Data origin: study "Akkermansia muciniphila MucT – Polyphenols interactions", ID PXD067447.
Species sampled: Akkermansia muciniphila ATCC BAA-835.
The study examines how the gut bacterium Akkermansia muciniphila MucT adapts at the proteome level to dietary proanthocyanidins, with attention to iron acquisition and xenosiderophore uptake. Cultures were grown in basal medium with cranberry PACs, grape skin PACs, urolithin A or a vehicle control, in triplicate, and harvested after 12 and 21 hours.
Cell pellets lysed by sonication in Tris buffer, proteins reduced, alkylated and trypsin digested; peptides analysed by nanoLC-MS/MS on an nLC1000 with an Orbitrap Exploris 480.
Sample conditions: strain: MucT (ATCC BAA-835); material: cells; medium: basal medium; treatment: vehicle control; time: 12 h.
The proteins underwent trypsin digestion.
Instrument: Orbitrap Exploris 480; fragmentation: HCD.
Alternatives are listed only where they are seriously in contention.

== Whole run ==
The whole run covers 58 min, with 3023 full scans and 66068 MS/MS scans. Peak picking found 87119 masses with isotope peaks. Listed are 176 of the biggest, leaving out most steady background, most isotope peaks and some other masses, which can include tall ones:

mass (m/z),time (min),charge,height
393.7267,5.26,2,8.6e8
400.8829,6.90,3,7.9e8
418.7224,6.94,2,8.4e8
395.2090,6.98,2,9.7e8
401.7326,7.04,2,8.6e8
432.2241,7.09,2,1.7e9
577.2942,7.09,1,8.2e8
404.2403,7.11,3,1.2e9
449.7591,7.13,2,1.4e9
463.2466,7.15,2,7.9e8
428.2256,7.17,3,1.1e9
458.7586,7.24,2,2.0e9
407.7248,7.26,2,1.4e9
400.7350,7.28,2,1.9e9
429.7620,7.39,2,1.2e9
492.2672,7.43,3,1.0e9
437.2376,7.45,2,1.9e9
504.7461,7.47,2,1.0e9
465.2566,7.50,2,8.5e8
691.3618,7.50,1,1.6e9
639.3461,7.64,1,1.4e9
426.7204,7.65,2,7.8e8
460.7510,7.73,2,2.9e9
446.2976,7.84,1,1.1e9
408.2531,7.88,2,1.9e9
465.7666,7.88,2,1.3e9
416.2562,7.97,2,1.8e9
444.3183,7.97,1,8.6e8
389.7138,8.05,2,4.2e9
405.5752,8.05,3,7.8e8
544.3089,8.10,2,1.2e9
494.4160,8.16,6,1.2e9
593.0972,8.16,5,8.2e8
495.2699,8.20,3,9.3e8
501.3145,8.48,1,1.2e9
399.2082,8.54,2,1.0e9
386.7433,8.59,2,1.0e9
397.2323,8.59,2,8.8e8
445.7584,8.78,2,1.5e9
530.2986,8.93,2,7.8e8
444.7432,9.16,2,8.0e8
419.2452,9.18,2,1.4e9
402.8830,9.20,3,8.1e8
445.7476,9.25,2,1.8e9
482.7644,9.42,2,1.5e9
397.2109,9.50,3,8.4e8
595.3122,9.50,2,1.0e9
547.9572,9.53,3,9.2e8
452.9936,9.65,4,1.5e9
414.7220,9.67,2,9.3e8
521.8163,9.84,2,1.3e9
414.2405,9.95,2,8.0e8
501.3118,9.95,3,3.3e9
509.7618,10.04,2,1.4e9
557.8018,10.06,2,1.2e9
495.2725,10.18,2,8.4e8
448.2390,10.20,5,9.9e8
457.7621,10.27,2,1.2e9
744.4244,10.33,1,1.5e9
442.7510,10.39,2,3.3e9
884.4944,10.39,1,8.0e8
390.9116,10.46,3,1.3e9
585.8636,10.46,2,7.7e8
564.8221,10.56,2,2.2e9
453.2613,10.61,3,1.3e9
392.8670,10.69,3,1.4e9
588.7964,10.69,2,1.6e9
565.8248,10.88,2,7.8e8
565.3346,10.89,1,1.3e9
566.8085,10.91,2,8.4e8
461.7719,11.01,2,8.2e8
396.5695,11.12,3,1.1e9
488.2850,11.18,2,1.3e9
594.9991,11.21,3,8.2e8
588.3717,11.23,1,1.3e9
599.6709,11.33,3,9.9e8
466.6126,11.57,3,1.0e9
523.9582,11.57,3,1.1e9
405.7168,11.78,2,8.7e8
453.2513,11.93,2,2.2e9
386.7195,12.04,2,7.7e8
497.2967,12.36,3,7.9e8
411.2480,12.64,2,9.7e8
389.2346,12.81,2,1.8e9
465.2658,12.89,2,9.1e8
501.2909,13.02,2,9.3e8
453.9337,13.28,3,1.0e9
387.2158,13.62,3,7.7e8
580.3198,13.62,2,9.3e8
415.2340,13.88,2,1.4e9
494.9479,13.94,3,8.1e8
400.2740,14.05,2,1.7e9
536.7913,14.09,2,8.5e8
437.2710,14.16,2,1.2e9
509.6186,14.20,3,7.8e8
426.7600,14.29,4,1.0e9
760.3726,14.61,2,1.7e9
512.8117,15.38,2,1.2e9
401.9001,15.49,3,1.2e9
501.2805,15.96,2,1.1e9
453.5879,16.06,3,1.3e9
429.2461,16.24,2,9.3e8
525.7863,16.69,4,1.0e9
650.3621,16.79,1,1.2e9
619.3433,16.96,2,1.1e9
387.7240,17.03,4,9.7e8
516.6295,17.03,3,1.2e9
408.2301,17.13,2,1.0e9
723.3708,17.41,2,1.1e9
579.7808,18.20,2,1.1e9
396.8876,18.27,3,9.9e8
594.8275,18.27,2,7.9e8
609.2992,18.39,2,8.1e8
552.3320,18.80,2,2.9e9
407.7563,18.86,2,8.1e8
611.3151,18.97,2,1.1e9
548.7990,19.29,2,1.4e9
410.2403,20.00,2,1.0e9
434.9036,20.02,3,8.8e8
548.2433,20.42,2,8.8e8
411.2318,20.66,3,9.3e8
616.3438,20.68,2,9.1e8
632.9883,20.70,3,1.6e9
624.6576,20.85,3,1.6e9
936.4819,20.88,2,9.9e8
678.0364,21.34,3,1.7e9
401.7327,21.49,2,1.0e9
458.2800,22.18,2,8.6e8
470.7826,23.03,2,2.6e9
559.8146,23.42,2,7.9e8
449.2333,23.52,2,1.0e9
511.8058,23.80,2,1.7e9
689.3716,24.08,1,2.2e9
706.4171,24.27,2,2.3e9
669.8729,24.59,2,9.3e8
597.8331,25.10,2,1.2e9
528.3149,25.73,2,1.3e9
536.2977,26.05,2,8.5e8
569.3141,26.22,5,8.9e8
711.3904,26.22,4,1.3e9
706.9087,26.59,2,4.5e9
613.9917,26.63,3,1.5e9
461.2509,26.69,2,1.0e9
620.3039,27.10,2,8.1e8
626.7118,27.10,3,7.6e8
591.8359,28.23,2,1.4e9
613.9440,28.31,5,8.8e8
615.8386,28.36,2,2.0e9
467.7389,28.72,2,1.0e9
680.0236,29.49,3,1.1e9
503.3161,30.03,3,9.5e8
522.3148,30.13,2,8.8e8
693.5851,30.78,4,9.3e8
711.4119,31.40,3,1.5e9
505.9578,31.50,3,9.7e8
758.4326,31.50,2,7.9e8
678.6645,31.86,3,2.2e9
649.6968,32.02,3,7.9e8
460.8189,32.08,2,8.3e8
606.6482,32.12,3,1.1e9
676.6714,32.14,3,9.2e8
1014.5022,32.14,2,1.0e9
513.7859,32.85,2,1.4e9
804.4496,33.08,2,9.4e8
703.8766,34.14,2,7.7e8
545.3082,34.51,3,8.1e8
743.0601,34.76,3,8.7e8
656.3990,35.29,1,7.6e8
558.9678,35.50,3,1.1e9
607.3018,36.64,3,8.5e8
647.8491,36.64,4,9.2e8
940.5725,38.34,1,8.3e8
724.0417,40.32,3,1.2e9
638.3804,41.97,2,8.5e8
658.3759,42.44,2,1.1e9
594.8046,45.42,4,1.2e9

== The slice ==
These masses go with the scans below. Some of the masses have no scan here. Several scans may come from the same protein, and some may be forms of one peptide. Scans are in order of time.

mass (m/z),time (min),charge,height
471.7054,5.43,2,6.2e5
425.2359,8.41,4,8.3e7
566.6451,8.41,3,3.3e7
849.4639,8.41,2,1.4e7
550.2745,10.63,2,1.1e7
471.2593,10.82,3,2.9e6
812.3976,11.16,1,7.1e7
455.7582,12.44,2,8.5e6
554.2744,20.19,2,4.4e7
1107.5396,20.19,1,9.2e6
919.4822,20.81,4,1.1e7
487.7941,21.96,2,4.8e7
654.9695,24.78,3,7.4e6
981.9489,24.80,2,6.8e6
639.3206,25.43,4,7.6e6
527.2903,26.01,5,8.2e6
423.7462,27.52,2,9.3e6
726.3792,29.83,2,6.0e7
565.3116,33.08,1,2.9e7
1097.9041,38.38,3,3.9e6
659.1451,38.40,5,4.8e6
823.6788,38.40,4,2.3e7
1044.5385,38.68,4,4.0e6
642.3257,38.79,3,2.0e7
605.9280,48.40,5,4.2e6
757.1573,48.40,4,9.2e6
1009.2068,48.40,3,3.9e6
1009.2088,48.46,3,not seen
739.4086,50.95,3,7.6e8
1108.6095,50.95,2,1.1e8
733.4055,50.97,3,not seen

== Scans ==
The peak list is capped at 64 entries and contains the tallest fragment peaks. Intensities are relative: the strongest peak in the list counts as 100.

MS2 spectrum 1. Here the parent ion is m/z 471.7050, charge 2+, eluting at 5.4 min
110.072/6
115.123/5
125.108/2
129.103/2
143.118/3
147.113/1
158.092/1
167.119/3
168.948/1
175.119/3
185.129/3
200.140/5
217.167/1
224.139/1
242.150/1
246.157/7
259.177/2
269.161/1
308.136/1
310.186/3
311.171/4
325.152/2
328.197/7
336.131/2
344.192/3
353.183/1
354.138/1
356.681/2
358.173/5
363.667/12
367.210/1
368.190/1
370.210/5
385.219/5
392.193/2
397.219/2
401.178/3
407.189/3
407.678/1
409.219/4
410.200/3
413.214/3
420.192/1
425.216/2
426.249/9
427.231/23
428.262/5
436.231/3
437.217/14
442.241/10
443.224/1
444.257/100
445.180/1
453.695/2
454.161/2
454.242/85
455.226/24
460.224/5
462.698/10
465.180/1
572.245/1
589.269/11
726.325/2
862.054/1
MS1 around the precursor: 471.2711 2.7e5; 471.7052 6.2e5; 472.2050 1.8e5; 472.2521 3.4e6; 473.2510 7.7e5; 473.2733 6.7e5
Matched peaks: y1+ +R (175.119), y4+ +NNG (460.224), y5+ +E (589.269), y6+ +H (726.325), y6++ (363.667), y7++ +S (407.189), b3+ +ESH (354.138), y1-NH3+ (158.092), y5-NH3+ (572.245), b3-H2O+ (336.131), b4-H2O+ (465.180), parent-H2O++ (462.698), immonium H (110.072)
Interpretation: ESHENNGR (prob. 0.90)

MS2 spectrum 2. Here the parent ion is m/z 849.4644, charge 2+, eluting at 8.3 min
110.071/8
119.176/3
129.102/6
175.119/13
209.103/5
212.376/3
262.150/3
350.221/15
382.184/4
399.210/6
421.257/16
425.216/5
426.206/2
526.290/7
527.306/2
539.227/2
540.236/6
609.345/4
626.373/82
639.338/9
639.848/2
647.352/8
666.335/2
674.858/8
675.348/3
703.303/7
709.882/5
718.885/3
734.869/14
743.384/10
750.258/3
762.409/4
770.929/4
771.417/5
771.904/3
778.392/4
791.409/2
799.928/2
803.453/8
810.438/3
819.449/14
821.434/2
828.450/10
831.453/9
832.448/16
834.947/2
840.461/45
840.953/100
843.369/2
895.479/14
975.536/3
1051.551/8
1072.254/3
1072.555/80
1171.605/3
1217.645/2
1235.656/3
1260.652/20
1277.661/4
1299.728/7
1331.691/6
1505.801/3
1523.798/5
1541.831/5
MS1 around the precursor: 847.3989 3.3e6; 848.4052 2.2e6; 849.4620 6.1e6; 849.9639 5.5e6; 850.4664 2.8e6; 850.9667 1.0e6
Matched peaks: y1+ +R (175.119), y2+ +S (262.150), y3+ +H (399.210), y4+ +K (527.306), y5+ +V (626.373), y8+ +PGD (895.479), y9++ +R (526.290), y11+ +PE (1277.661), y11++ (639.338), y12++ +A (674.858), y13++ +H (743.384), y14++ +L (799.928), b3+ +VLH (350.221), b4+ +A (421.257), b6+ +PE (647.352), b7+ +R (803.453), b10+ +PGD (1072.555), b12+ +VK (1299.728), b13++ +H (718.885), b14+ +S (1523.798), b14++ (762.409), y3-NH3+ (382.184), y5-NH3+ (609.345), y11-NH3+ (1260.652), y12-NH3+ (1331.691), y12-NH3++ (666.335), y13-NH3++ (734.869), y14-NH3++ (791.409), b13-H2O++ (709.882), b14-H2O+ (1505.801), parent-H2O++ (840.461), parent-NH3++ (840.953), internal HA (209.103), internal RPGD (426.206), immonium H (110.071)
Interpretation: VLHAPERPGDVKHSR (prob. 0.99)

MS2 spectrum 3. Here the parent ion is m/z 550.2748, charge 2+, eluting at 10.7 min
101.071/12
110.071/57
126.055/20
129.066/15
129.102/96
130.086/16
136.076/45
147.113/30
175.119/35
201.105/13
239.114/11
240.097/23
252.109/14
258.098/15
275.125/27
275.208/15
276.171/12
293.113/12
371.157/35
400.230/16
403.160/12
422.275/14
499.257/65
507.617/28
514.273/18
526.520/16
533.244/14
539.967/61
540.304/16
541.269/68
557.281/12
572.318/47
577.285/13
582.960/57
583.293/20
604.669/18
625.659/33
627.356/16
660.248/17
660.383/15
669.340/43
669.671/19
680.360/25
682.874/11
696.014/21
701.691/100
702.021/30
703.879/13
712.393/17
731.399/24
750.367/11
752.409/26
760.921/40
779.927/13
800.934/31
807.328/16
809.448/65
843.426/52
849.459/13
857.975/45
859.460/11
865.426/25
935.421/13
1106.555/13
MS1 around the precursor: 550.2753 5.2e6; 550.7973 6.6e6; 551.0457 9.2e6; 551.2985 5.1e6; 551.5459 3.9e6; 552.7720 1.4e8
Matched peaks: y1+ +K (147.113), y2+ +K (275.208), y3+ +F (422.275), y5+ +EE (680.360), y6+ +Y (843.426), y1-H2O+ (129.102), y1-NH3+ (130.086), b2-H2O+ (239.114), b2-NH3+ (240.097), b3-NH3+ (403.160), b6-H2O+ (807.328), b7-H2O+ (935.421), a1+ (101.071), parent-H2O++ (541.269), immonium Y (136.076)
Interpretation: QQYEEFKK (prob. 0.99)

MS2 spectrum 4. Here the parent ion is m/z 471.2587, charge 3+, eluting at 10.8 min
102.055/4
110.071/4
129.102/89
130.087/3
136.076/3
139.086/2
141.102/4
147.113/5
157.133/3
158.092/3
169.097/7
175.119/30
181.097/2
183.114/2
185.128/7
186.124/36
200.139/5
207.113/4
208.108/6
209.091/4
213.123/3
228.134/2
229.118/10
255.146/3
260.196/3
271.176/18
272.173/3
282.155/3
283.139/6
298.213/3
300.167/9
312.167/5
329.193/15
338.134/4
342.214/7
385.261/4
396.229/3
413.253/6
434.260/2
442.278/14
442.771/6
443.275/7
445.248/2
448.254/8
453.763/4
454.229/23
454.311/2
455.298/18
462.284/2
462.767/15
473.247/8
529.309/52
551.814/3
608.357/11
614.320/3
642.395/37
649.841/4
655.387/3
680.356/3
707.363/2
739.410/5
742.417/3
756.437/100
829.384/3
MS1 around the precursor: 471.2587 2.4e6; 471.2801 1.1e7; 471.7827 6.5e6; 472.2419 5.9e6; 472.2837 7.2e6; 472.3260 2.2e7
Matched peaks: y1+ +K (147.113), y5+ (680.356), y9++ (614.320), y10++ +A (649.841), b2+ +LA (185.128), y1-H2O+ (129.102), y1-NH3+ (130.087), a2+ (157.133), immonium E (102.055), immonium Y (136.076)
Interpretation: LAKQQYEEFKK (prob. 0.90)
Further peaks fit a co-eluting peptide: GKNLSIGPR, 2+, precursor 471.28. Ions: y1+ (175.119), b2+ (186.124), y2+ (272.173), b3+ (300.167), y3+ (329.193), b4+ (413.253), y4+ (442.278), y5+ (529.309), y6+ (642.395), y7+ (756.437)

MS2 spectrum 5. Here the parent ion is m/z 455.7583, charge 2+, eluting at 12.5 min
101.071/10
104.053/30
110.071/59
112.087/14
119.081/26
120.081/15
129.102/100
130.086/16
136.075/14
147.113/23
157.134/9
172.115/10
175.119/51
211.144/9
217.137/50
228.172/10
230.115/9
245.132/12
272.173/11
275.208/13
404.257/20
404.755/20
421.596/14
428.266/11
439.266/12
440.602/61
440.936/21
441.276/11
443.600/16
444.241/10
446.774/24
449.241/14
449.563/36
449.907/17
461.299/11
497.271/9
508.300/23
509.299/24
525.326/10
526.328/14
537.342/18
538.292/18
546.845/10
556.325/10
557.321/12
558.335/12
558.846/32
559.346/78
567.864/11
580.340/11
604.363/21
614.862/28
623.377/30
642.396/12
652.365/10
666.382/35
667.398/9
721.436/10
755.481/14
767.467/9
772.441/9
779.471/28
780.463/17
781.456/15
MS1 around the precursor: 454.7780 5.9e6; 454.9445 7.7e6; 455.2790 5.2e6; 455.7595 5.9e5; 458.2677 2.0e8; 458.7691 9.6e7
Matched peaks: y1+ +K (147.113), y2+ +K (275.208), y4+ +YV (537.342), y5+ +E (666.382), y6+ +L (779.471), b2+ +ML (245.132), y1-H2O+ (129.102), y1-NH3+ (130.086), a2+ (217.137), immonium M (104.053), immonium Y (136.075)
Interpretation: MLEYVKK (prob. 0.99)

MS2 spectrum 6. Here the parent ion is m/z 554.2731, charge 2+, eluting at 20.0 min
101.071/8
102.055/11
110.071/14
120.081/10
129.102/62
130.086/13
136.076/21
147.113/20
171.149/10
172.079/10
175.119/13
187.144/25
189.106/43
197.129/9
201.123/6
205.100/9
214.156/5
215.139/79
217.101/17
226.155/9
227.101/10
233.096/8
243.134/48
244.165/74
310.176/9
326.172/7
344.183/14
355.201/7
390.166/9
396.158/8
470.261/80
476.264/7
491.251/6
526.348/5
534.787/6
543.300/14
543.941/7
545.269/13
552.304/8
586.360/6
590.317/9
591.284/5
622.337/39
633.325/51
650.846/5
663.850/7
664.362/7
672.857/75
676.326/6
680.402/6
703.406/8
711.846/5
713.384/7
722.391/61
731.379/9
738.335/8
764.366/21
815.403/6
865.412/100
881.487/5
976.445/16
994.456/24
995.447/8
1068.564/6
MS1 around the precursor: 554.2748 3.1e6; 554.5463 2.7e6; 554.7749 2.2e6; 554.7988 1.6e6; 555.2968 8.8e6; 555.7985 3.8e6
Matched peaks: y1+ +K (147.113), y2+ +P (244.165), y4+ +PE (470.261), y5+ +Y (633.325), y6+ +M (764.366), y7+ +T (865.412), y8+ +E (994.456), b2+ +LE (243.134), b3+ +T (344.183), y1-H2O+ (129.102), y1-NH3+ (130.086), y2-H2O+ (226.155), y3-H2O+ (355.201), y8-H2O+ (976.445), b3-H2O+ (326.172), a2+ (215.139), parent-H2O++ (545.269), internal TM-CO (205.100), internal PE (227.101), internal TM (233.096), internal YPE (390.166), internal TMY (396.158), immonium E (102.055), immonium Y (136.076)
Interpretation: LETMYPEPK (prob. 0.99)

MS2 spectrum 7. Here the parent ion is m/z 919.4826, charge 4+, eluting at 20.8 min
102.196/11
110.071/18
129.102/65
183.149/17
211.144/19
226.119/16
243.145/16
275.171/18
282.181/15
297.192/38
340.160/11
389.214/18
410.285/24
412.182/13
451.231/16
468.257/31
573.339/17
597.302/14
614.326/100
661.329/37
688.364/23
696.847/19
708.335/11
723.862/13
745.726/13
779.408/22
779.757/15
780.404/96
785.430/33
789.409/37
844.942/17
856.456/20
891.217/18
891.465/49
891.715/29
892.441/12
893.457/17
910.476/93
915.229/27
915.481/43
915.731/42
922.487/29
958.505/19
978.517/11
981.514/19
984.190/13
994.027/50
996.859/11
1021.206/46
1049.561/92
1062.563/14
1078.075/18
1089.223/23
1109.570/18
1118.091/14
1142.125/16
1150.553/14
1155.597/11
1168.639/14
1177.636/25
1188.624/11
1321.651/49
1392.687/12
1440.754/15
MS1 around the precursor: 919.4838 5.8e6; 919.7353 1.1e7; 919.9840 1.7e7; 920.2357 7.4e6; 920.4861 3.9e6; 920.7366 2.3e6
Matched peaks: none
Interpretation: no peptide assigned

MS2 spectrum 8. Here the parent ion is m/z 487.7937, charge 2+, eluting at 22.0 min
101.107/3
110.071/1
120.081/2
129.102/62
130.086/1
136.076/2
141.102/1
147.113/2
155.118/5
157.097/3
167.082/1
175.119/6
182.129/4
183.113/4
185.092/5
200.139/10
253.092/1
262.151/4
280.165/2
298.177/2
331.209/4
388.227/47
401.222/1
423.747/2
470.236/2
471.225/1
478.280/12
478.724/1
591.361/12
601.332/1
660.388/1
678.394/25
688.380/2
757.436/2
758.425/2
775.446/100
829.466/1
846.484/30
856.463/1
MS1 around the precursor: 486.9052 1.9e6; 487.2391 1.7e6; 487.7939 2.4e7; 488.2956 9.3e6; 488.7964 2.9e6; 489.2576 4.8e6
Matched peaks: y1+ +R (175.119), y3+ +GV (331.209), y4+ +F (478.280), y5+ +L (591.361), y6+ +S (678.394), y7+ +P (775.446), y7++ (388.227), y8+ +A (846.484), y8++ (423.747), b2+ +KA (200.139), y6-H2O+ (660.388), y7-H2O+ (757.436), y7-NH3+ (758.425), b2-H2O+ (182.129), b2-NH3+ (183.113), b3-NH3+ (280.165), a1+ (101.107), internal GV-CO (129.102), internal GV (157.097), internal PS-H2O (167.082), internal PS (185.092), internal PSL (298.177), internal PSLFGV (601.332), immonium F (120.081)
Interpretation: KAPSLFGVR (prob. 0.99)

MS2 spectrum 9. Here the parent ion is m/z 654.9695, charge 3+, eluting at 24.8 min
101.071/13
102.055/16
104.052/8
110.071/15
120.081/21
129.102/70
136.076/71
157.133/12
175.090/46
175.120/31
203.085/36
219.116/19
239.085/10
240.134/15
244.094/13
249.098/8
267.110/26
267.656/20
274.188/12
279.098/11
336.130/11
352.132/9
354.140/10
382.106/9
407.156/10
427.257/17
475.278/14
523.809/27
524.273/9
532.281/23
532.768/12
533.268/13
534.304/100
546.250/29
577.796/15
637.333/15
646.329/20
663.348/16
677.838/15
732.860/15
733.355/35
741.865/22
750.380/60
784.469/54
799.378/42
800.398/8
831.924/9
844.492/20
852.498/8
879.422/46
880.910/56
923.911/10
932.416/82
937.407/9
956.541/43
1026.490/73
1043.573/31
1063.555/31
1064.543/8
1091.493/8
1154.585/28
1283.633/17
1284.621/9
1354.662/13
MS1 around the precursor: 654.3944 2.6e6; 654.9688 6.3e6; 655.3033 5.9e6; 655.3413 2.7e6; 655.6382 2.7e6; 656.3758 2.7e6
Matched peaks: y1+ +R (175.120), y4+ +PVY (534.304), y4++ (267.656), y5+ +E (663.348), y6+ +S (750.380), y7+ +E (879.422), y8+ +F (1026.490), y9+ +K (1154.585), y9++ (577.796), y10+ +E (1283.633), y11+ +A (1354.662), y11++ (677.838), y12++ +Q (741.865), y13++ +D (799.378), y14++ +Y (880.910), y15++ +C (932.416), b2+ +VC (203.085), b8+ (937.407), y6-NH3+ (733.355), y12-H2O++ (732.860), a2+ (175.090), internal DQ (244.094), internal YD (279.098), internal CYD (382.106), internal YDQ (407.156), immonium Q (101.071), immonium E (102.055), immonium F (120.081), immonium Y (136.076)
Interpretation: VCYDQAEKFESEPVYR (prob. 0.99)

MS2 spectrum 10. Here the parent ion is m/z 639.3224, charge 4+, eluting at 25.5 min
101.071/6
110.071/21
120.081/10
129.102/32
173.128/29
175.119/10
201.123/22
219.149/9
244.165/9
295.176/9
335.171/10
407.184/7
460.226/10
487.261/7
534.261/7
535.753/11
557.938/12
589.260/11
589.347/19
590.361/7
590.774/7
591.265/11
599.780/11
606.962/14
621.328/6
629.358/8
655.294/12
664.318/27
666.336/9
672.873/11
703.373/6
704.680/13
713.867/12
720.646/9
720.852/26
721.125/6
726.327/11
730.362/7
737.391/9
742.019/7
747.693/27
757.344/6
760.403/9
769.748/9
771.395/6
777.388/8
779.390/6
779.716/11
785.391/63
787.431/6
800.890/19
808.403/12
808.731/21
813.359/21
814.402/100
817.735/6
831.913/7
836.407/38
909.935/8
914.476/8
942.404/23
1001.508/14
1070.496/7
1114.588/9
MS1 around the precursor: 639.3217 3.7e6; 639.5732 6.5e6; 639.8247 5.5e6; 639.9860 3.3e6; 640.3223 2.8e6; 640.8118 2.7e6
Relative to scan 1, the neutral mass is about 1611.87 Da heavier. Shared peaks include that scan's y1+, y4+, y6+ and y7++.
Matched peaks: y1+ +R (175.119), y4+ +NNG (460.226), y6+ +HE (726.327), y7+ +S (813.359), y7++ (407.184), y8+ +E (942.404), y9+ +K (1070.496), y9++ (535.753), y10++ +Q (599.780), y12++ +LE (720.852), y13++ +L (777.388), y16+++ +RTW (666.336), y17+++ +D (704.680), y18+++ +E (747.693), y19+++ +L (785.391), y20+++ +S (814.402), b2+ +LS (201.123), b8+ (1001.508), b9+ +L (1114.588), y10-H2O++ (590.774), y10-NH3++ (591.265), y11-H2O++ (655.294), a2+ (173.128), immonium Q (101.071), immonium H (110.071)
Interpretation: LSLEDRTWLLEQKESHENNGR (prob. 0.99)

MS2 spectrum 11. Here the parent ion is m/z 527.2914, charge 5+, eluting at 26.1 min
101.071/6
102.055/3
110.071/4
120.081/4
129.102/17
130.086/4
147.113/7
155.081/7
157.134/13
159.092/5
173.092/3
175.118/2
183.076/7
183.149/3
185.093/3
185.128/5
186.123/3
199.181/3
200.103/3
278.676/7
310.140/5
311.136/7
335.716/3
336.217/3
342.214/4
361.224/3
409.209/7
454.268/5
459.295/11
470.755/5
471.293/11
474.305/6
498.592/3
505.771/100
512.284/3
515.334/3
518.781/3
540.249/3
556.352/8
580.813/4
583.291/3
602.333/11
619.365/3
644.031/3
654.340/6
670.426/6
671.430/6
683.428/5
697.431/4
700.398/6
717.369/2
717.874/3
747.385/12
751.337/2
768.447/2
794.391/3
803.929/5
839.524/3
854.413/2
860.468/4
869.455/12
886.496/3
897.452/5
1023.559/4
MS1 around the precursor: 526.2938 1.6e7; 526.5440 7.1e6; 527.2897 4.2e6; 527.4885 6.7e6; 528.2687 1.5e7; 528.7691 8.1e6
Matched peaks: y1+ +K (147.113), y4+ +PSK (459.295), y5+ +P (556.352), y5++ (278.676), y5+++ (186.123), y7+ +GS (700.398), y9+ +SV (886.496), y10+ +H (1023.559), y10++ (512.284), y11++ +H (580.813), y12++ +F (654.340), y13++ +W (747.385), y13+++ (498.592), y14++ +I (803.929), y15++ +L (860.468), y17+++ +PI (644.031), y1-H2O+ (129.102), y1-NH3+ (130.086), b2-H2O+ (183.076), b3-H2O+ (311.136), a1+ (102.055), a2+ (173.092), immonium Q (101.071), immonium H (110.071), immonium F (120.081), immonium W (159.092)
Interpretation: EAQSTGKPILIWFHHSVGSPPSKK as its M+1 isotope (prob. 0.99)

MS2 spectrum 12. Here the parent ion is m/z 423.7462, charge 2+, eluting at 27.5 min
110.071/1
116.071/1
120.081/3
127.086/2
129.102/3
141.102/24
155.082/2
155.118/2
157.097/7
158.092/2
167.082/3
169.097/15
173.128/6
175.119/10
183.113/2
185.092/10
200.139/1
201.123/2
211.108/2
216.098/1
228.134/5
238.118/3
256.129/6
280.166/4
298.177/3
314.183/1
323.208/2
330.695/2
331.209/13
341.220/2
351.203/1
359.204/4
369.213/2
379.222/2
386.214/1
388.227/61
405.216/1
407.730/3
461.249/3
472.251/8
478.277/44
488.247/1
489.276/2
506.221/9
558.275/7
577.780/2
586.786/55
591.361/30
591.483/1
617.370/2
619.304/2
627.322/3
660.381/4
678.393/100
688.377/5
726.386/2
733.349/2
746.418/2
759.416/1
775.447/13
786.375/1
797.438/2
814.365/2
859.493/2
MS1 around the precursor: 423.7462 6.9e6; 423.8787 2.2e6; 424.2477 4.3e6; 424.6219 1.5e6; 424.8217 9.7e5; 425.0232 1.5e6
Against scan 8, this peptide measures about 128.10 Da lighter. Recurring here: scan 8's y1+, y3+, y4+, y5+, y6+, y7+ and y7++.
Matched peaks: y1+ +R (175.119), y3+ +GV (331.209), y4+ +F (478.277), y5+ +L (591.361), y6+ +S (678.393), y7+ +P (775.447), y7++ (388.227), b2+ +AP (169.097), b3+ +S (256.129), b4+ +L (369.213), y1-NH3+ (158.092), y3-NH3+ (314.183), y4-NH3+ (461.249), y6-H2O+ (660.381), y6-H2O++ (330.695), y7-H2O++ (379.222), b3-H2O+ (238.118), b4-H2O+ (351.203), a2+ (141.102), a3+ (228.134), a4+ (341.220), internal GV-CO (129.102), internal GV (157.097), internal PS-H2O (167.082), internal SL-CO (173.128), internal SL-H2O (183.113), internal PS (185.092), internal SL (201.123), internal PSL-H2O (280.166), internal PSL (298.177), internal SLFG (405.216), immonium F (120.081)
Interpretation: APSLFGVR (prob. 0.99)

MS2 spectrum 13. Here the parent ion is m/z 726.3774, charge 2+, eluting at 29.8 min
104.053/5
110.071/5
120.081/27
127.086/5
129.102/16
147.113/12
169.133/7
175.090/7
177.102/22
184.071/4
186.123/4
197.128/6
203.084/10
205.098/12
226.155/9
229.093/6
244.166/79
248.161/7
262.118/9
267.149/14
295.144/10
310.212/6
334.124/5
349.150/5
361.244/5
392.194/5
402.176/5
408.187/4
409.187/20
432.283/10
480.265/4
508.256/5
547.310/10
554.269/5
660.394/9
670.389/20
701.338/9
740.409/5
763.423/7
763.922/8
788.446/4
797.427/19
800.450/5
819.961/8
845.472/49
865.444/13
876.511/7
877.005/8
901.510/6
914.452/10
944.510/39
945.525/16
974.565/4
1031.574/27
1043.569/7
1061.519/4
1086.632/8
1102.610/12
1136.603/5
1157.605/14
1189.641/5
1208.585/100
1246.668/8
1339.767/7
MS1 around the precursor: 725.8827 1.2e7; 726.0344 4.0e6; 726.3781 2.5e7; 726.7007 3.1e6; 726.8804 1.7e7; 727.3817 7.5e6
Matched peaks: y1+ +K (147.113), y2+ +P (244.166), y6+ (740.409), y7+ +G (797.427), y9+ +VF (1043.569), y10+ +N (1157.605), b2+ +FF (295.144), b3+ +N (409.187), b4+ +V (508.256), b10+ (1208.585), y1-H2O+ (129.102), y2-H2O+ (226.155), a2+ (267.149), internal FG-CO (177.102), internal FG (205.098), internal FN (262.118), immonium F (120.081)
Interpretation: FFNVFGPRQDPK (prob. 0.99)

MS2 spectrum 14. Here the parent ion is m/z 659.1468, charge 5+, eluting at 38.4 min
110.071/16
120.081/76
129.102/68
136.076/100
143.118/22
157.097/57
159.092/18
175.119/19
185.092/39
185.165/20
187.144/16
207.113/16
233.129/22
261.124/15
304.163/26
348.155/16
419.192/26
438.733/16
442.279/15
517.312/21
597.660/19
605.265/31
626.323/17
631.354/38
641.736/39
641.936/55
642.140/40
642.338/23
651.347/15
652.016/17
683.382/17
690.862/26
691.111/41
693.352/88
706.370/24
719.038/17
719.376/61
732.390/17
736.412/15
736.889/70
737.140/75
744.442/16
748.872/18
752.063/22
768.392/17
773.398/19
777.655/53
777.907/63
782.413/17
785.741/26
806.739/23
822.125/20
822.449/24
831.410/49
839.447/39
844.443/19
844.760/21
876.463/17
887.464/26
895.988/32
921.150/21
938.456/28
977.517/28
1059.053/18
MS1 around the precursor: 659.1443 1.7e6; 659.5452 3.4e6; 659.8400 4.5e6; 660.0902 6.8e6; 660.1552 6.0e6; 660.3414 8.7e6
Matched peaks: y1+ +R (175.119), y5+ (517.312), y6+ +N (631.354), y7+ +I (744.442), y15++ (839.447), y16++ +L (895.988), y16+++ (597.660), y17++ +Y (977.517), y17+++ (652.016), y18++ +Y (1059.053), y18+++ (706.370), y20+++ +GE (768.392), y21+++ +D (806.739), y28^5 (641.736), b2+ +SP (185.092), b3+ +Y (348.155), b4+ +A (419.192), a2+ (157.097), immonium F (120.081), immonium Y (136.076), y28^5 13C (641.936), y28^5 13C2 (642.140), y28^5 13C3 (642.338)
Interpretation: SPYAITKLDGEYYLNMFRAEGKINTAAVR (prob. 0.99)

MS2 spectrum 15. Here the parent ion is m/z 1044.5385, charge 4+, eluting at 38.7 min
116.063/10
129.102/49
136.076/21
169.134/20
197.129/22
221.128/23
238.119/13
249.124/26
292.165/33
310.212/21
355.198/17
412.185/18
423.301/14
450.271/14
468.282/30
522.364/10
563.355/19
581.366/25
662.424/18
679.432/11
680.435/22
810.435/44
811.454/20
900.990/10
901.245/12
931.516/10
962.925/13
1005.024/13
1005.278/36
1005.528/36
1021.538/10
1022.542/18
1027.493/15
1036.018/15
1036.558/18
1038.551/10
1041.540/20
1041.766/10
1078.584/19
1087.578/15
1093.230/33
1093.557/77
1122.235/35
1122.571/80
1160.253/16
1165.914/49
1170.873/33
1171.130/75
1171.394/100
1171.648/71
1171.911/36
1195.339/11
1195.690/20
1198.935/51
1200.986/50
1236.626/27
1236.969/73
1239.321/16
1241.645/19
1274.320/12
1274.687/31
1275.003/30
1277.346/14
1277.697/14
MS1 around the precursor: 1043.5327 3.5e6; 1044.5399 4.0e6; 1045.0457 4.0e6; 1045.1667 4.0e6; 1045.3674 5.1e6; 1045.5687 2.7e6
Matched peaks: y8+ (931.516), y9+ +F (1078.584), y10+ +Y (1241.645), y27+++ (1022.542), y29+++ +PD (1093.230), y30+++ +S (1122.235), y31+++ +M (1165.914), y32+++ +V (1198.935), y33+++ +L (1236.626), y34+++ +L (1274.320), y36++++ +PV (1005.024), b4+ (355.198), b5+ +L (468.282), b6+ +L (581.366), b7+ +V (680.435), y1-H2O+ (129.102), b3-H2O+ (238.119), b5-H2O+ (450.271), b6-H2O+ (563.355), b7-H2O+ (662.424), internal PVL (310.212), internal PVLLV (522.364), immonium Y (136.076), y36++++ 13C (1005.278), y36++++ 13C2 (1005.528), y29+++ 13C (1093.557), y30+++ 13C (1122.571), y33+++ 13C (1236.969)
Interpretation: GTPVLLVMSPDGSKVDTLRGYYTGQNALYFDQIKNSVK (prob. 0.90)

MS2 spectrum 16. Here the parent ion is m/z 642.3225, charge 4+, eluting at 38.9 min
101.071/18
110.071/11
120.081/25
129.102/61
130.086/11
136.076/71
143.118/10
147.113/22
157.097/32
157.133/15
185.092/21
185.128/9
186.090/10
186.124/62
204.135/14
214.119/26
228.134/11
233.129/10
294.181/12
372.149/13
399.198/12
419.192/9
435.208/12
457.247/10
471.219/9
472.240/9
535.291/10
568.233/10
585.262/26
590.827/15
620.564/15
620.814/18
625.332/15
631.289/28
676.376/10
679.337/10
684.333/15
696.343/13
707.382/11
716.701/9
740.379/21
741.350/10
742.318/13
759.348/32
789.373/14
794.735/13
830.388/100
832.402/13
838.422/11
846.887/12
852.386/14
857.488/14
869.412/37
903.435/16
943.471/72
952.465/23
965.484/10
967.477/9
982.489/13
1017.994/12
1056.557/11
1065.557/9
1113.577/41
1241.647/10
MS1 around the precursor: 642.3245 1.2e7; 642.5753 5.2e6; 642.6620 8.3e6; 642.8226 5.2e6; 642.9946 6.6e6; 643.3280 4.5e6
Against scan 14, the neutral mass is about 725.44 Da lighter. Shared peaks include that scan's b2+ and b4+. Shifted by that mass, divided by the ion's charge: scan 14's y18++ to 696.343 (y11++ here).
Matched peaks: y1+ +K (147.113), y2+ +G (204.135), y6+ (707.382), y7+ +M (838.422), y8+ +N (952.465), y9+ +L (1065.557), y11++ +YY (696.343), y13++ +GE (789.373), y14++ +D (846.887), y15++ +L (903.435), y16++ +K (967.477), y17++ +T (1017.994), y18+++ +I (716.701), y19+++ +A (740.379), y20+++ +Y (794.735), y21++++ +P (620.564), b2+ +SP (185.092), b4+ +YA (419.192), y1-H2O+ (129.102), y1-NH3+ (130.086), y2-H2O+ (186.124), b8-NH3+ (857.488), a2+ (157.097), immonium F (120.081), immonium Y (136.076), y21++++ 13C (620.814)
Interpretation: SPYAITKLDGEYYLNMFRAEGK (prob. 0.99)

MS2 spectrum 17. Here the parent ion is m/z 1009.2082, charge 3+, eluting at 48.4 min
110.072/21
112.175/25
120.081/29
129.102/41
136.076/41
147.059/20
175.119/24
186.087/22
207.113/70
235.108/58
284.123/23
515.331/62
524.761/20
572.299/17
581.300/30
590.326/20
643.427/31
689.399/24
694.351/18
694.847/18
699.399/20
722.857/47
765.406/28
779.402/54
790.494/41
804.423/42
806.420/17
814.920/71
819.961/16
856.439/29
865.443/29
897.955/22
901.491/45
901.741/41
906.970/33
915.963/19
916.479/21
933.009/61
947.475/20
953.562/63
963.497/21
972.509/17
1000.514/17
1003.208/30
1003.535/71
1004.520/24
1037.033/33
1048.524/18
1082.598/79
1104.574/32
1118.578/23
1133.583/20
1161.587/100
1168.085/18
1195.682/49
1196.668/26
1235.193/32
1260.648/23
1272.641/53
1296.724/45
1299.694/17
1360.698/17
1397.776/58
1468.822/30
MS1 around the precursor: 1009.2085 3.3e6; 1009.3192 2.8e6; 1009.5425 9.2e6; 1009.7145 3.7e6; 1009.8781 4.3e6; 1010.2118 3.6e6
Matched peaks: y1+ +R (175.119), y5+ (515.331), y6+ +K (643.427), y7+ +F (790.494), y8+ +Y (953.562), y9+ +E (1082.598), y10+ +L (1195.682), y11+ +T (1296.724), y12+ +T (1397.776), y12++ (699.399), y13+ +A (1468.822), y15++ +GL (819.961), y17++ +PE (933.009), y22++ (1235.193), b2+ +NA (186.087), b8+ (947.475), b9+ +T (1048.524), b9++ (524.761), b10+ +L (1161.587), b10++ (581.300), b12++ +PE (694.351), b13++ +G (722.857), b14++ +L (779.402), b15++ +A (814.920), b16++ +T (865.443), b17++ +T (915.963), b18++ +L (972.509), b19++ +E (1037.033), b20++ +Y (1118.578), b10-H2O++ (572.299), b15-NH3++ (806.420), b16-H2O++ (856.439), b17-H2O++ (906.970), b18-H2O++ (963.497), parent-H2O+++ (1003.208), parent-NH3+++ (1003.535), internal PEG (284.123), immonium H (110.072), immonium F (120.081), immonium Y (136.076), b12++ 13C (694.847)
Interpretation: NAGWQPRHTLPEGLATTLEYFKGILGR (prob. 0.99)

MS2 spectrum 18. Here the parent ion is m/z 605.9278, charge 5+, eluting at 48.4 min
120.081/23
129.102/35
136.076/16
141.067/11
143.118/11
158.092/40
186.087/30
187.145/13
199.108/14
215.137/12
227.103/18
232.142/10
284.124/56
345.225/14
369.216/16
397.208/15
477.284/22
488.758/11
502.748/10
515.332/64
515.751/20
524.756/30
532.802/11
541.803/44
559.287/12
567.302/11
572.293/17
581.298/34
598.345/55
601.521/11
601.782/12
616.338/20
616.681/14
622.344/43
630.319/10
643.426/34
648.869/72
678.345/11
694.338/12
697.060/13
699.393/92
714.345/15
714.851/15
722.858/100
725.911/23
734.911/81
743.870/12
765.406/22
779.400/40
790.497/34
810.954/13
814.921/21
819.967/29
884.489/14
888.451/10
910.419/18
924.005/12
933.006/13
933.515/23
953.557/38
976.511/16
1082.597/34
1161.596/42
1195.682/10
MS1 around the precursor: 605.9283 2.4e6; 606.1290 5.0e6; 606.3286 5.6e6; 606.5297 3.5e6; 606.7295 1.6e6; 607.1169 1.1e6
The same neutral mass as scan 17, at another charge and at about the same time. Recurring here: scan 17's y6+, y7+, y8+, y9+, y10+, y12++, y15++ and y17++.
Matched peaks: y2+ +GR (232.142), y3+ +L (345.225), y5+ +GI (515.332), y6+ +K (643.426), y7+ +F (790.497), y8+ +Y (953.557), y8++ (477.284), y9+ +E (1082.597), y9++ (541.803), y10+ +L (1195.682), y10++ (598.345), y11++ +T (648.869), y12++ +T (699.393), y13++ +A (734.911), y15++ +GL (819.967), y16++ +E (884.489), y17++ +P (933.006), y17+++ (622.344), b2+ +NA (186.087), b9++ (524.756), b10+ +L (1161.596), b10++ (581.298), b12++ +PE (694.338), b13++ +G (722.858), b14++ +L (779.400), b15++ +A (814.921), y9-H2O++ (532.802), y13-H2O++ (725.911), y15-H2O++ (810.954), y17-H2O++ (924.005), b9-H2O++ (515.751), b10-H2O++ (572.293), b13-NH3++ (714.345), a2+ (158.092), internal TL-CO (187.145), internal PE-CO (199.108), internal TL (215.137), internal PE (227.103), internal PEG (284.124), internal LPEG (397.208), immonium F (120.081), immonium Y (136.076), b13-NH3++ 13C (714.851), y17++ 13C (933.515)
Interpretation: NAGWQPRHTLPEGLATTLEYFKGILGR (prob. 0.99)

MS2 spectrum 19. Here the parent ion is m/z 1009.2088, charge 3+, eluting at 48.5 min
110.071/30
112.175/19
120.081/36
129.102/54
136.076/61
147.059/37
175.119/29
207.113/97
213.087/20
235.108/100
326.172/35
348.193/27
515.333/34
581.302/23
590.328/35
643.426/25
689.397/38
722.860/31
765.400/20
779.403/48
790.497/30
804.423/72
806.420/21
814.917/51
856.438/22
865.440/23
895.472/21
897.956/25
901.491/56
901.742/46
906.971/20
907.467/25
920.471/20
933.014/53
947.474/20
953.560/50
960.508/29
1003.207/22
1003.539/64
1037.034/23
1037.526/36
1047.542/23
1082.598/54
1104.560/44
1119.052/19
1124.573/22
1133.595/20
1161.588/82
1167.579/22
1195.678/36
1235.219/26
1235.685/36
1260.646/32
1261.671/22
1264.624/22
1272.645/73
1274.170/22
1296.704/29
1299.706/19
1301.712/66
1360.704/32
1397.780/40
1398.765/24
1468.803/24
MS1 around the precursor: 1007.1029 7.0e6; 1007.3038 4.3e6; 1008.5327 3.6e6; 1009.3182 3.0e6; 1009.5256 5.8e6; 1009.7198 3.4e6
Same precursor as scan 17 and at about the same time. The peaks in common include that scan's y6+, y7+, y8+, y9+, y10+, y12+, y13+ and y17++.
Matched peaks: y1+ +R (175.119), y5+ (515.333), y6+ +K (643.426), y7+ +F (790.497), y8+ +Y (953.560), y9+ +E (1082.598), y10+ +L (1195.678), y12+ +TT (1397.780), y13+ +A (1468.803), y17++ (933.014), b8+ (947.474), b10+ +TL (1161.588), b10++ (581.302), b13++ +PEG (722.860), b14++ +L (779.403), b15++ +A (814.917), b16++ +T (865.440), b19++ +TLE (1037.034), b15-NH3++ (806.420), b16-H2O++ (856.438), b17-H2O++ (906.971), b17-NH3++ (907.467), a10+ (1133.595), parent-H2O+++ (1003.207), parent-NH3+++ (1003.539), immonium H (110.071), immonium F (120.081), immonium Y (136.076), b19++ 13C (1037.526)
Interpretation: NAGWQPRHTLPEGLATTLEYFKGILGR (prob. 0.99)

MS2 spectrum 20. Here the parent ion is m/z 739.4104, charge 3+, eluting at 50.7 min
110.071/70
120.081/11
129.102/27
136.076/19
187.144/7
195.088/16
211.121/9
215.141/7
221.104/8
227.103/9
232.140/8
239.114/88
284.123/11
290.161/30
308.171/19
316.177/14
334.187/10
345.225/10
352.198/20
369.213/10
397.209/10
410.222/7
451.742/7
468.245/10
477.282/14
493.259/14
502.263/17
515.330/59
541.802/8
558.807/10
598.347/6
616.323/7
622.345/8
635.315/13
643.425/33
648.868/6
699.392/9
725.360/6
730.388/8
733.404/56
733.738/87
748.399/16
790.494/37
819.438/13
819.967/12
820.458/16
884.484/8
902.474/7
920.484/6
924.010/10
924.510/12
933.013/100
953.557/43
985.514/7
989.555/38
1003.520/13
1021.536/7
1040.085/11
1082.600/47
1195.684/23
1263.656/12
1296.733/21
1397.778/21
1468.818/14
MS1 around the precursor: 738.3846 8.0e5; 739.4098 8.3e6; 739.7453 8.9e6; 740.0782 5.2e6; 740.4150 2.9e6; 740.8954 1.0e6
Against scan 18, this peptide measures about 809.39 Da lighter. Shared peaks include that scan's y10+, y10++, y11++, y12++, y15++, y16++, y17++ and y17+++. Shifted by that mass, divided by the ion's charge: scan 18's b10+ to 352.198 (b3+ here), b15++ to 410.222 (b8++ here).
Matched peaks: y2+ +GR (232.140), y3+ +L (345.225), y5+ +GI (515.330), y6+ +K (643.425), y7+ +F (790.494), y8+ +Y (953.557), y8++ (477.282), y9+ +E (1082.600), y9++ (541.802), y10+ +L (1195.684), y10++ (598.347), y11+ +T (1296.733), y11++ (648.868), y12+ +T (1397.778), y12++ (699.392), y13+ +A (1468.818), y15++ +GL (819.967), y16++ +E (884.484), y17++ +P (933.013), y17+++ (622.345), y18++ +L (989.555), y19++ +T (1040.085), b2+ +HT (239.114), b3+ +L (352.198), b6+ +PEG (635.315), b7+ +L (748.399), b8+ +A (819.438), b8++ (410.222), b9+ +T (920.484), b10+ +T (1021.536), b12+ +LE (1263.656), y17-H2O++ (924.010), b2-H2O+ (221.104), b3-H2O+ (334.187), b7-H2O+ (730.388), b9-H2O+ (902.474), b9-H2O++ (451.742), b10-H2O+ (1003.520), b10-H2O++ (502.263), b11-H2O++ (558.807), a2+ (211.121), parent-H2O+++ (733.404), parent-NH3+++ (733.738), internal PE (227.103), internal PEG (284.123), internal LPEG (397.209), internal PEGLA (468.245), immonium H (110.071), immonium F (120.081), immonium Y (136.076), y17-H2O++ 13C (924.510)
Interpretation: HTLPEGLATTLEYFKGILGR (prob. 0.99)

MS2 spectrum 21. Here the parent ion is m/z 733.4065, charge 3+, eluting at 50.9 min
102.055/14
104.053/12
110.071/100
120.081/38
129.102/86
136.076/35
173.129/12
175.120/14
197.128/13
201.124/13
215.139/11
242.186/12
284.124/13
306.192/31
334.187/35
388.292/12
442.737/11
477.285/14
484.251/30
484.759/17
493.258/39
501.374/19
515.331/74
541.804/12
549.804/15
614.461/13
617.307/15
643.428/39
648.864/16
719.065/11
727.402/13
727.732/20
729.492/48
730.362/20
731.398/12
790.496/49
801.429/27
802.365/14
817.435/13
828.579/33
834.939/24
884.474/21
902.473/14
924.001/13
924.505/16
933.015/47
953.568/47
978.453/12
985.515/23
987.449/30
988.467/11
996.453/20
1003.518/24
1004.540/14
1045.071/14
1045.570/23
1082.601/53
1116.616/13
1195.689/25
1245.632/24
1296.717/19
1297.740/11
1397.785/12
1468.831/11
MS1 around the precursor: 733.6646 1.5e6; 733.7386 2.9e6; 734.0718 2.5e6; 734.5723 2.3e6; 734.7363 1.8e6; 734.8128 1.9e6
Relative to scan 20, the neutral mass is about 18.01 Da lighter. The peaks in common include scan 20's y9++, y10+, y11+, y11++, y12+, y13+, y16++ and y17++. Shifted by that mass: scan 20's b3+ to 334.187, b6+ to 617.307, b8+ to 801.429, b9+ to 902.473, b10+ to 1003.518.
Matched peaks: y1+ +R (175.120), y5+ (515.331), y6+ +K (643.428), y7+ +F (790.496), y8+ +Y (953.568), y8++ (477.285), y9+ +E (1082.601), y9++ (541.804), y10+ +L (1195.689), y11+ +T (1296.717), y11++ (648.864), y12+ +T (1397.785), y13+ +A (1468.831), y16++ +EGL (884.474), y17++ +P (933.015), b3+ +HT(-h2o)L (334.187), b6+ +PEG (617.307), b8+ +LA (801.429), b9+ +T (902.473), b10+ +T (1003.518), b11+ +L (1116.616), b12+ +E (1245.632), y17-H2O++ (924.001), y17-NH3++ (924.505), b9-H2O++ (442.737), b10-H2O+ (985.515), b10-H2O++ (493.258), b11-H2O++ (549.804), a3+ (306.192), parent-H2O+++ (727.402), parent-NH3+++ (727.732), internal T(-h2o)L (197.128), internal TL (215.139), internal PEG (284.124), immonium E (102.055), immonium H (110.071), immonium F (120.081), immonium Y (136.076)
Interpretation: HT(-h2o)LPEGLATTLEYFKGILGR (prob. 0.80); HTLPE(-h2o)GLATTLEYFKGILGR (prob. 0.05)
The peaks do not settle the modification site.

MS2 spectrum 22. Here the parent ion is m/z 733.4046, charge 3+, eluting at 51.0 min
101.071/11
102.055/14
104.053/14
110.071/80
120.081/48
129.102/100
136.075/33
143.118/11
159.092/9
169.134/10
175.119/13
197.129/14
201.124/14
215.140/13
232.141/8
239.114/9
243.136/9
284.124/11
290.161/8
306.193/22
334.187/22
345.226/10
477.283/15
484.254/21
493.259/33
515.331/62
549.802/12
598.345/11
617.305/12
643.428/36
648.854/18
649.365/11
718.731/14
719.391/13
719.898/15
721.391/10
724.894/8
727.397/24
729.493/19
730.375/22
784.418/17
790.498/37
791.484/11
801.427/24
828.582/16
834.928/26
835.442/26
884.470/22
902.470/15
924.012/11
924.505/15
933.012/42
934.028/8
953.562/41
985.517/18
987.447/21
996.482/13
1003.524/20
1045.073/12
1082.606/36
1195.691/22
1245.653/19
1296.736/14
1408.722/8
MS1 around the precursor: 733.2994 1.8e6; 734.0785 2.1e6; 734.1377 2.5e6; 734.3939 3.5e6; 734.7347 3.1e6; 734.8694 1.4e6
Relative to scan 20, the neutral mass is about 18.02 Da lighter. Shared peaks include that scan's y6+, y7+, y8+, y8++, y9+, y10+, y10++ and y11+. Shifted by that mass: that scan's b6+ to 617.305, b8+ to 801.427, b9+ to 902.470, b10+ to 1003.524, b12+ to 1245.653.
Matched peaks: y1+ +R (175.119), y2+ +G (232.141), y3+ +L (345.226), y5+ +GI (515.331), y6+ +K (643.428), y7+ +F (790.498), y8+ +Y (953.562), y8++ (477.283), y9+ +E (1082.606), y10+ +L (1195.691), y10++ (598.345), y11+ +T (1296.736), y17++ (924.012), b2+ +HT (239.114), b6+ (617.305), b8+ +LA (801.427), b9+ +T (902.470), b10+ +T (1003.524), b12+ +LE (1245.653), b13+ +Y (1408.722), b3-H2O+ (334.187), b9-H2O+ (884.470), b10-H2O+ (985.517), b10-H2O++ (493.259), b11-H2O++ (549.802), parent-H2O+++ (727.397), internal TL-H2O (197.129), internal TL (215.140), internal LE (243.136), immonium E (102.055), immonium H (110.071), immonium F (120.081), immonium Y (136.075), y17++ 13C (924.505)
Interpretation: HTLPE(-h2o)GLATTLEYFKGILGR (prob. 0.55); HT(-h2o)LPEGLATTLEYFKGILGR (prob. 0.15); HTLPEGLAT(-h2o)TLEYFKGILGR (prob. 0.05)
The peaks do not settle the modification site.

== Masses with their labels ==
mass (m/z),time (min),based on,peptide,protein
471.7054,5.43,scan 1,ESHENNGR,Uncharacterized protein (B2UQX5)
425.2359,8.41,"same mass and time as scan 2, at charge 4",VLHAPERPGDVKHSR,NAD-dependent epimerase/dehydratase (B2UL87)
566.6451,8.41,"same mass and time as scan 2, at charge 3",VLHAPERPGDVKHSR,NAD-dependent epimerase/dehydratase (B2UL87)
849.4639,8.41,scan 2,VLHAPERPGDVKHSR,NAD-dependent epimerase/dehydratase (B2UL87)
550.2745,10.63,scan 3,QQYEEFKK,Uncharacterized protein (B2UQX5)
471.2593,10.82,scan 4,LAKQQYEEFKK,Uncharacterized protein (B2UQX5)
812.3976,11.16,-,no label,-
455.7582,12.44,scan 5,MLEYVKK,Uncharacterized protein (B2UQX5)
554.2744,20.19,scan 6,LETMYPEPK,NAD-dependent epimerase/dehydratase (B2UL87)
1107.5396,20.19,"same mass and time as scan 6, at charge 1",LETMYPEPK,NAD-dependent epimerase/dehydratase (B2UL87)
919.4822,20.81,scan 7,no label,-
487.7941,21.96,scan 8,KAPSLFGVR,Uncharacterized protein (B2UQX5)
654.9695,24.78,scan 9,VCYDQAEKFESEPVYR,Uncharacterized protein (B2UQX5)
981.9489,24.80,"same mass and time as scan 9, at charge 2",VCYDQAEKFESEPVYR,Uncharacterized protein (B2UQX5)
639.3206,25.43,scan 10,LSLEDRTWLLEQKESHENNGR,Uncharacterized protein (B2UQX5)
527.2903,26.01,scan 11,EAQSTGKPILIWFHHSVGSPPSKK as its M+1 isotope,Uncharacterized protein (B2UQX5)
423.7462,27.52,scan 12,APSLFGVR,Uncharacterized protein (B2UQX5)
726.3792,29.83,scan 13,FFNVFGPRQDPK,NAD-dependent epimerase/dehydratase (B2UL87)
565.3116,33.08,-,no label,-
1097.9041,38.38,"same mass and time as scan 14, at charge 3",SPYAITKLDGEYYLNMFRAEGKINTAAVR,NAD-dependent epimerase/dehydratase (B2UL87)
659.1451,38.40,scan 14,SPYAITKLDGEYYLNMFRAEGKINTAAVR,NAD-dependent epimerase/dehydratase (B2UL87)
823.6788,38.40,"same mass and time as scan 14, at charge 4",SPYAITKLDGEYYLNMFRAEGKINTAAVR,NAD-dependent epimerase/dehydratase (B2UL87)
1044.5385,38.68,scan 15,GTPVLLVMSPDGSKVDTLRGYYTGQNALYFDQIKNSVK,Uncharacterized protein (B2UQX5)
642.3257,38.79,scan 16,SPYAITKLDGEYYLNMFRAEGK,NAD-dependent epimerase/dehydratase (B2UL87)
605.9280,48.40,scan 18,NAGWQPRHTLPEGLATTLEYFKGILGR,NAD-dependent epimerase/dehydratase (B2UL87)
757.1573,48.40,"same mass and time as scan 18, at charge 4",NAGWQPRHTLPEGLATTLEYFKGILGR,NAD-dependent epimerase/dehydratase (B2UL87)
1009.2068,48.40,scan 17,NAGWQPRHTLPEGLATTLEYFKGILGR,NAD-dependent epimerase/dehydratase (B2UL87)
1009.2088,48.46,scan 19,NAGWQPRHTLPEGLATTLEYFKGILGR,NAD-dependent epimerase/dehydratase (B2UL87)
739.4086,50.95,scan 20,HTLPEGLATTLEYFKGILGR,NAD-dependent epimerase/dehydratase (B2UL87)
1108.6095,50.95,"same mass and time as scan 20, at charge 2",HTLPEGLATTLEYFKGILGR,NAD-dependent epimerase/dehydratase (B2UL87)
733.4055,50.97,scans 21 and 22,HT(-h2o)LPEGLATTLEYFKGILGR (site uncertain),NAD-dependent epimerase/dehydratase (B2UL87)

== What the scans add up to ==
- Scans 1, 3, 4, 5, 8, 9, 10, 11, 12 and 15: 10 peptides of Uncharacterized protein (Amuc_1034, B2UQX5). These scans cover residues 121-144, 166-181, 186-249 and 298-318 of its 327 residues.
- Scans 2, 6, 13, 14, 16, 17, 18, 19, 20 and 21: 7 peptides of NAD-dependent epimerase/dehydratase (Amuc_0029, B2UL87). These scans cover residues 129-178, 260-274 and 282-308 of its 308 residues. Scan 22 may belong here too.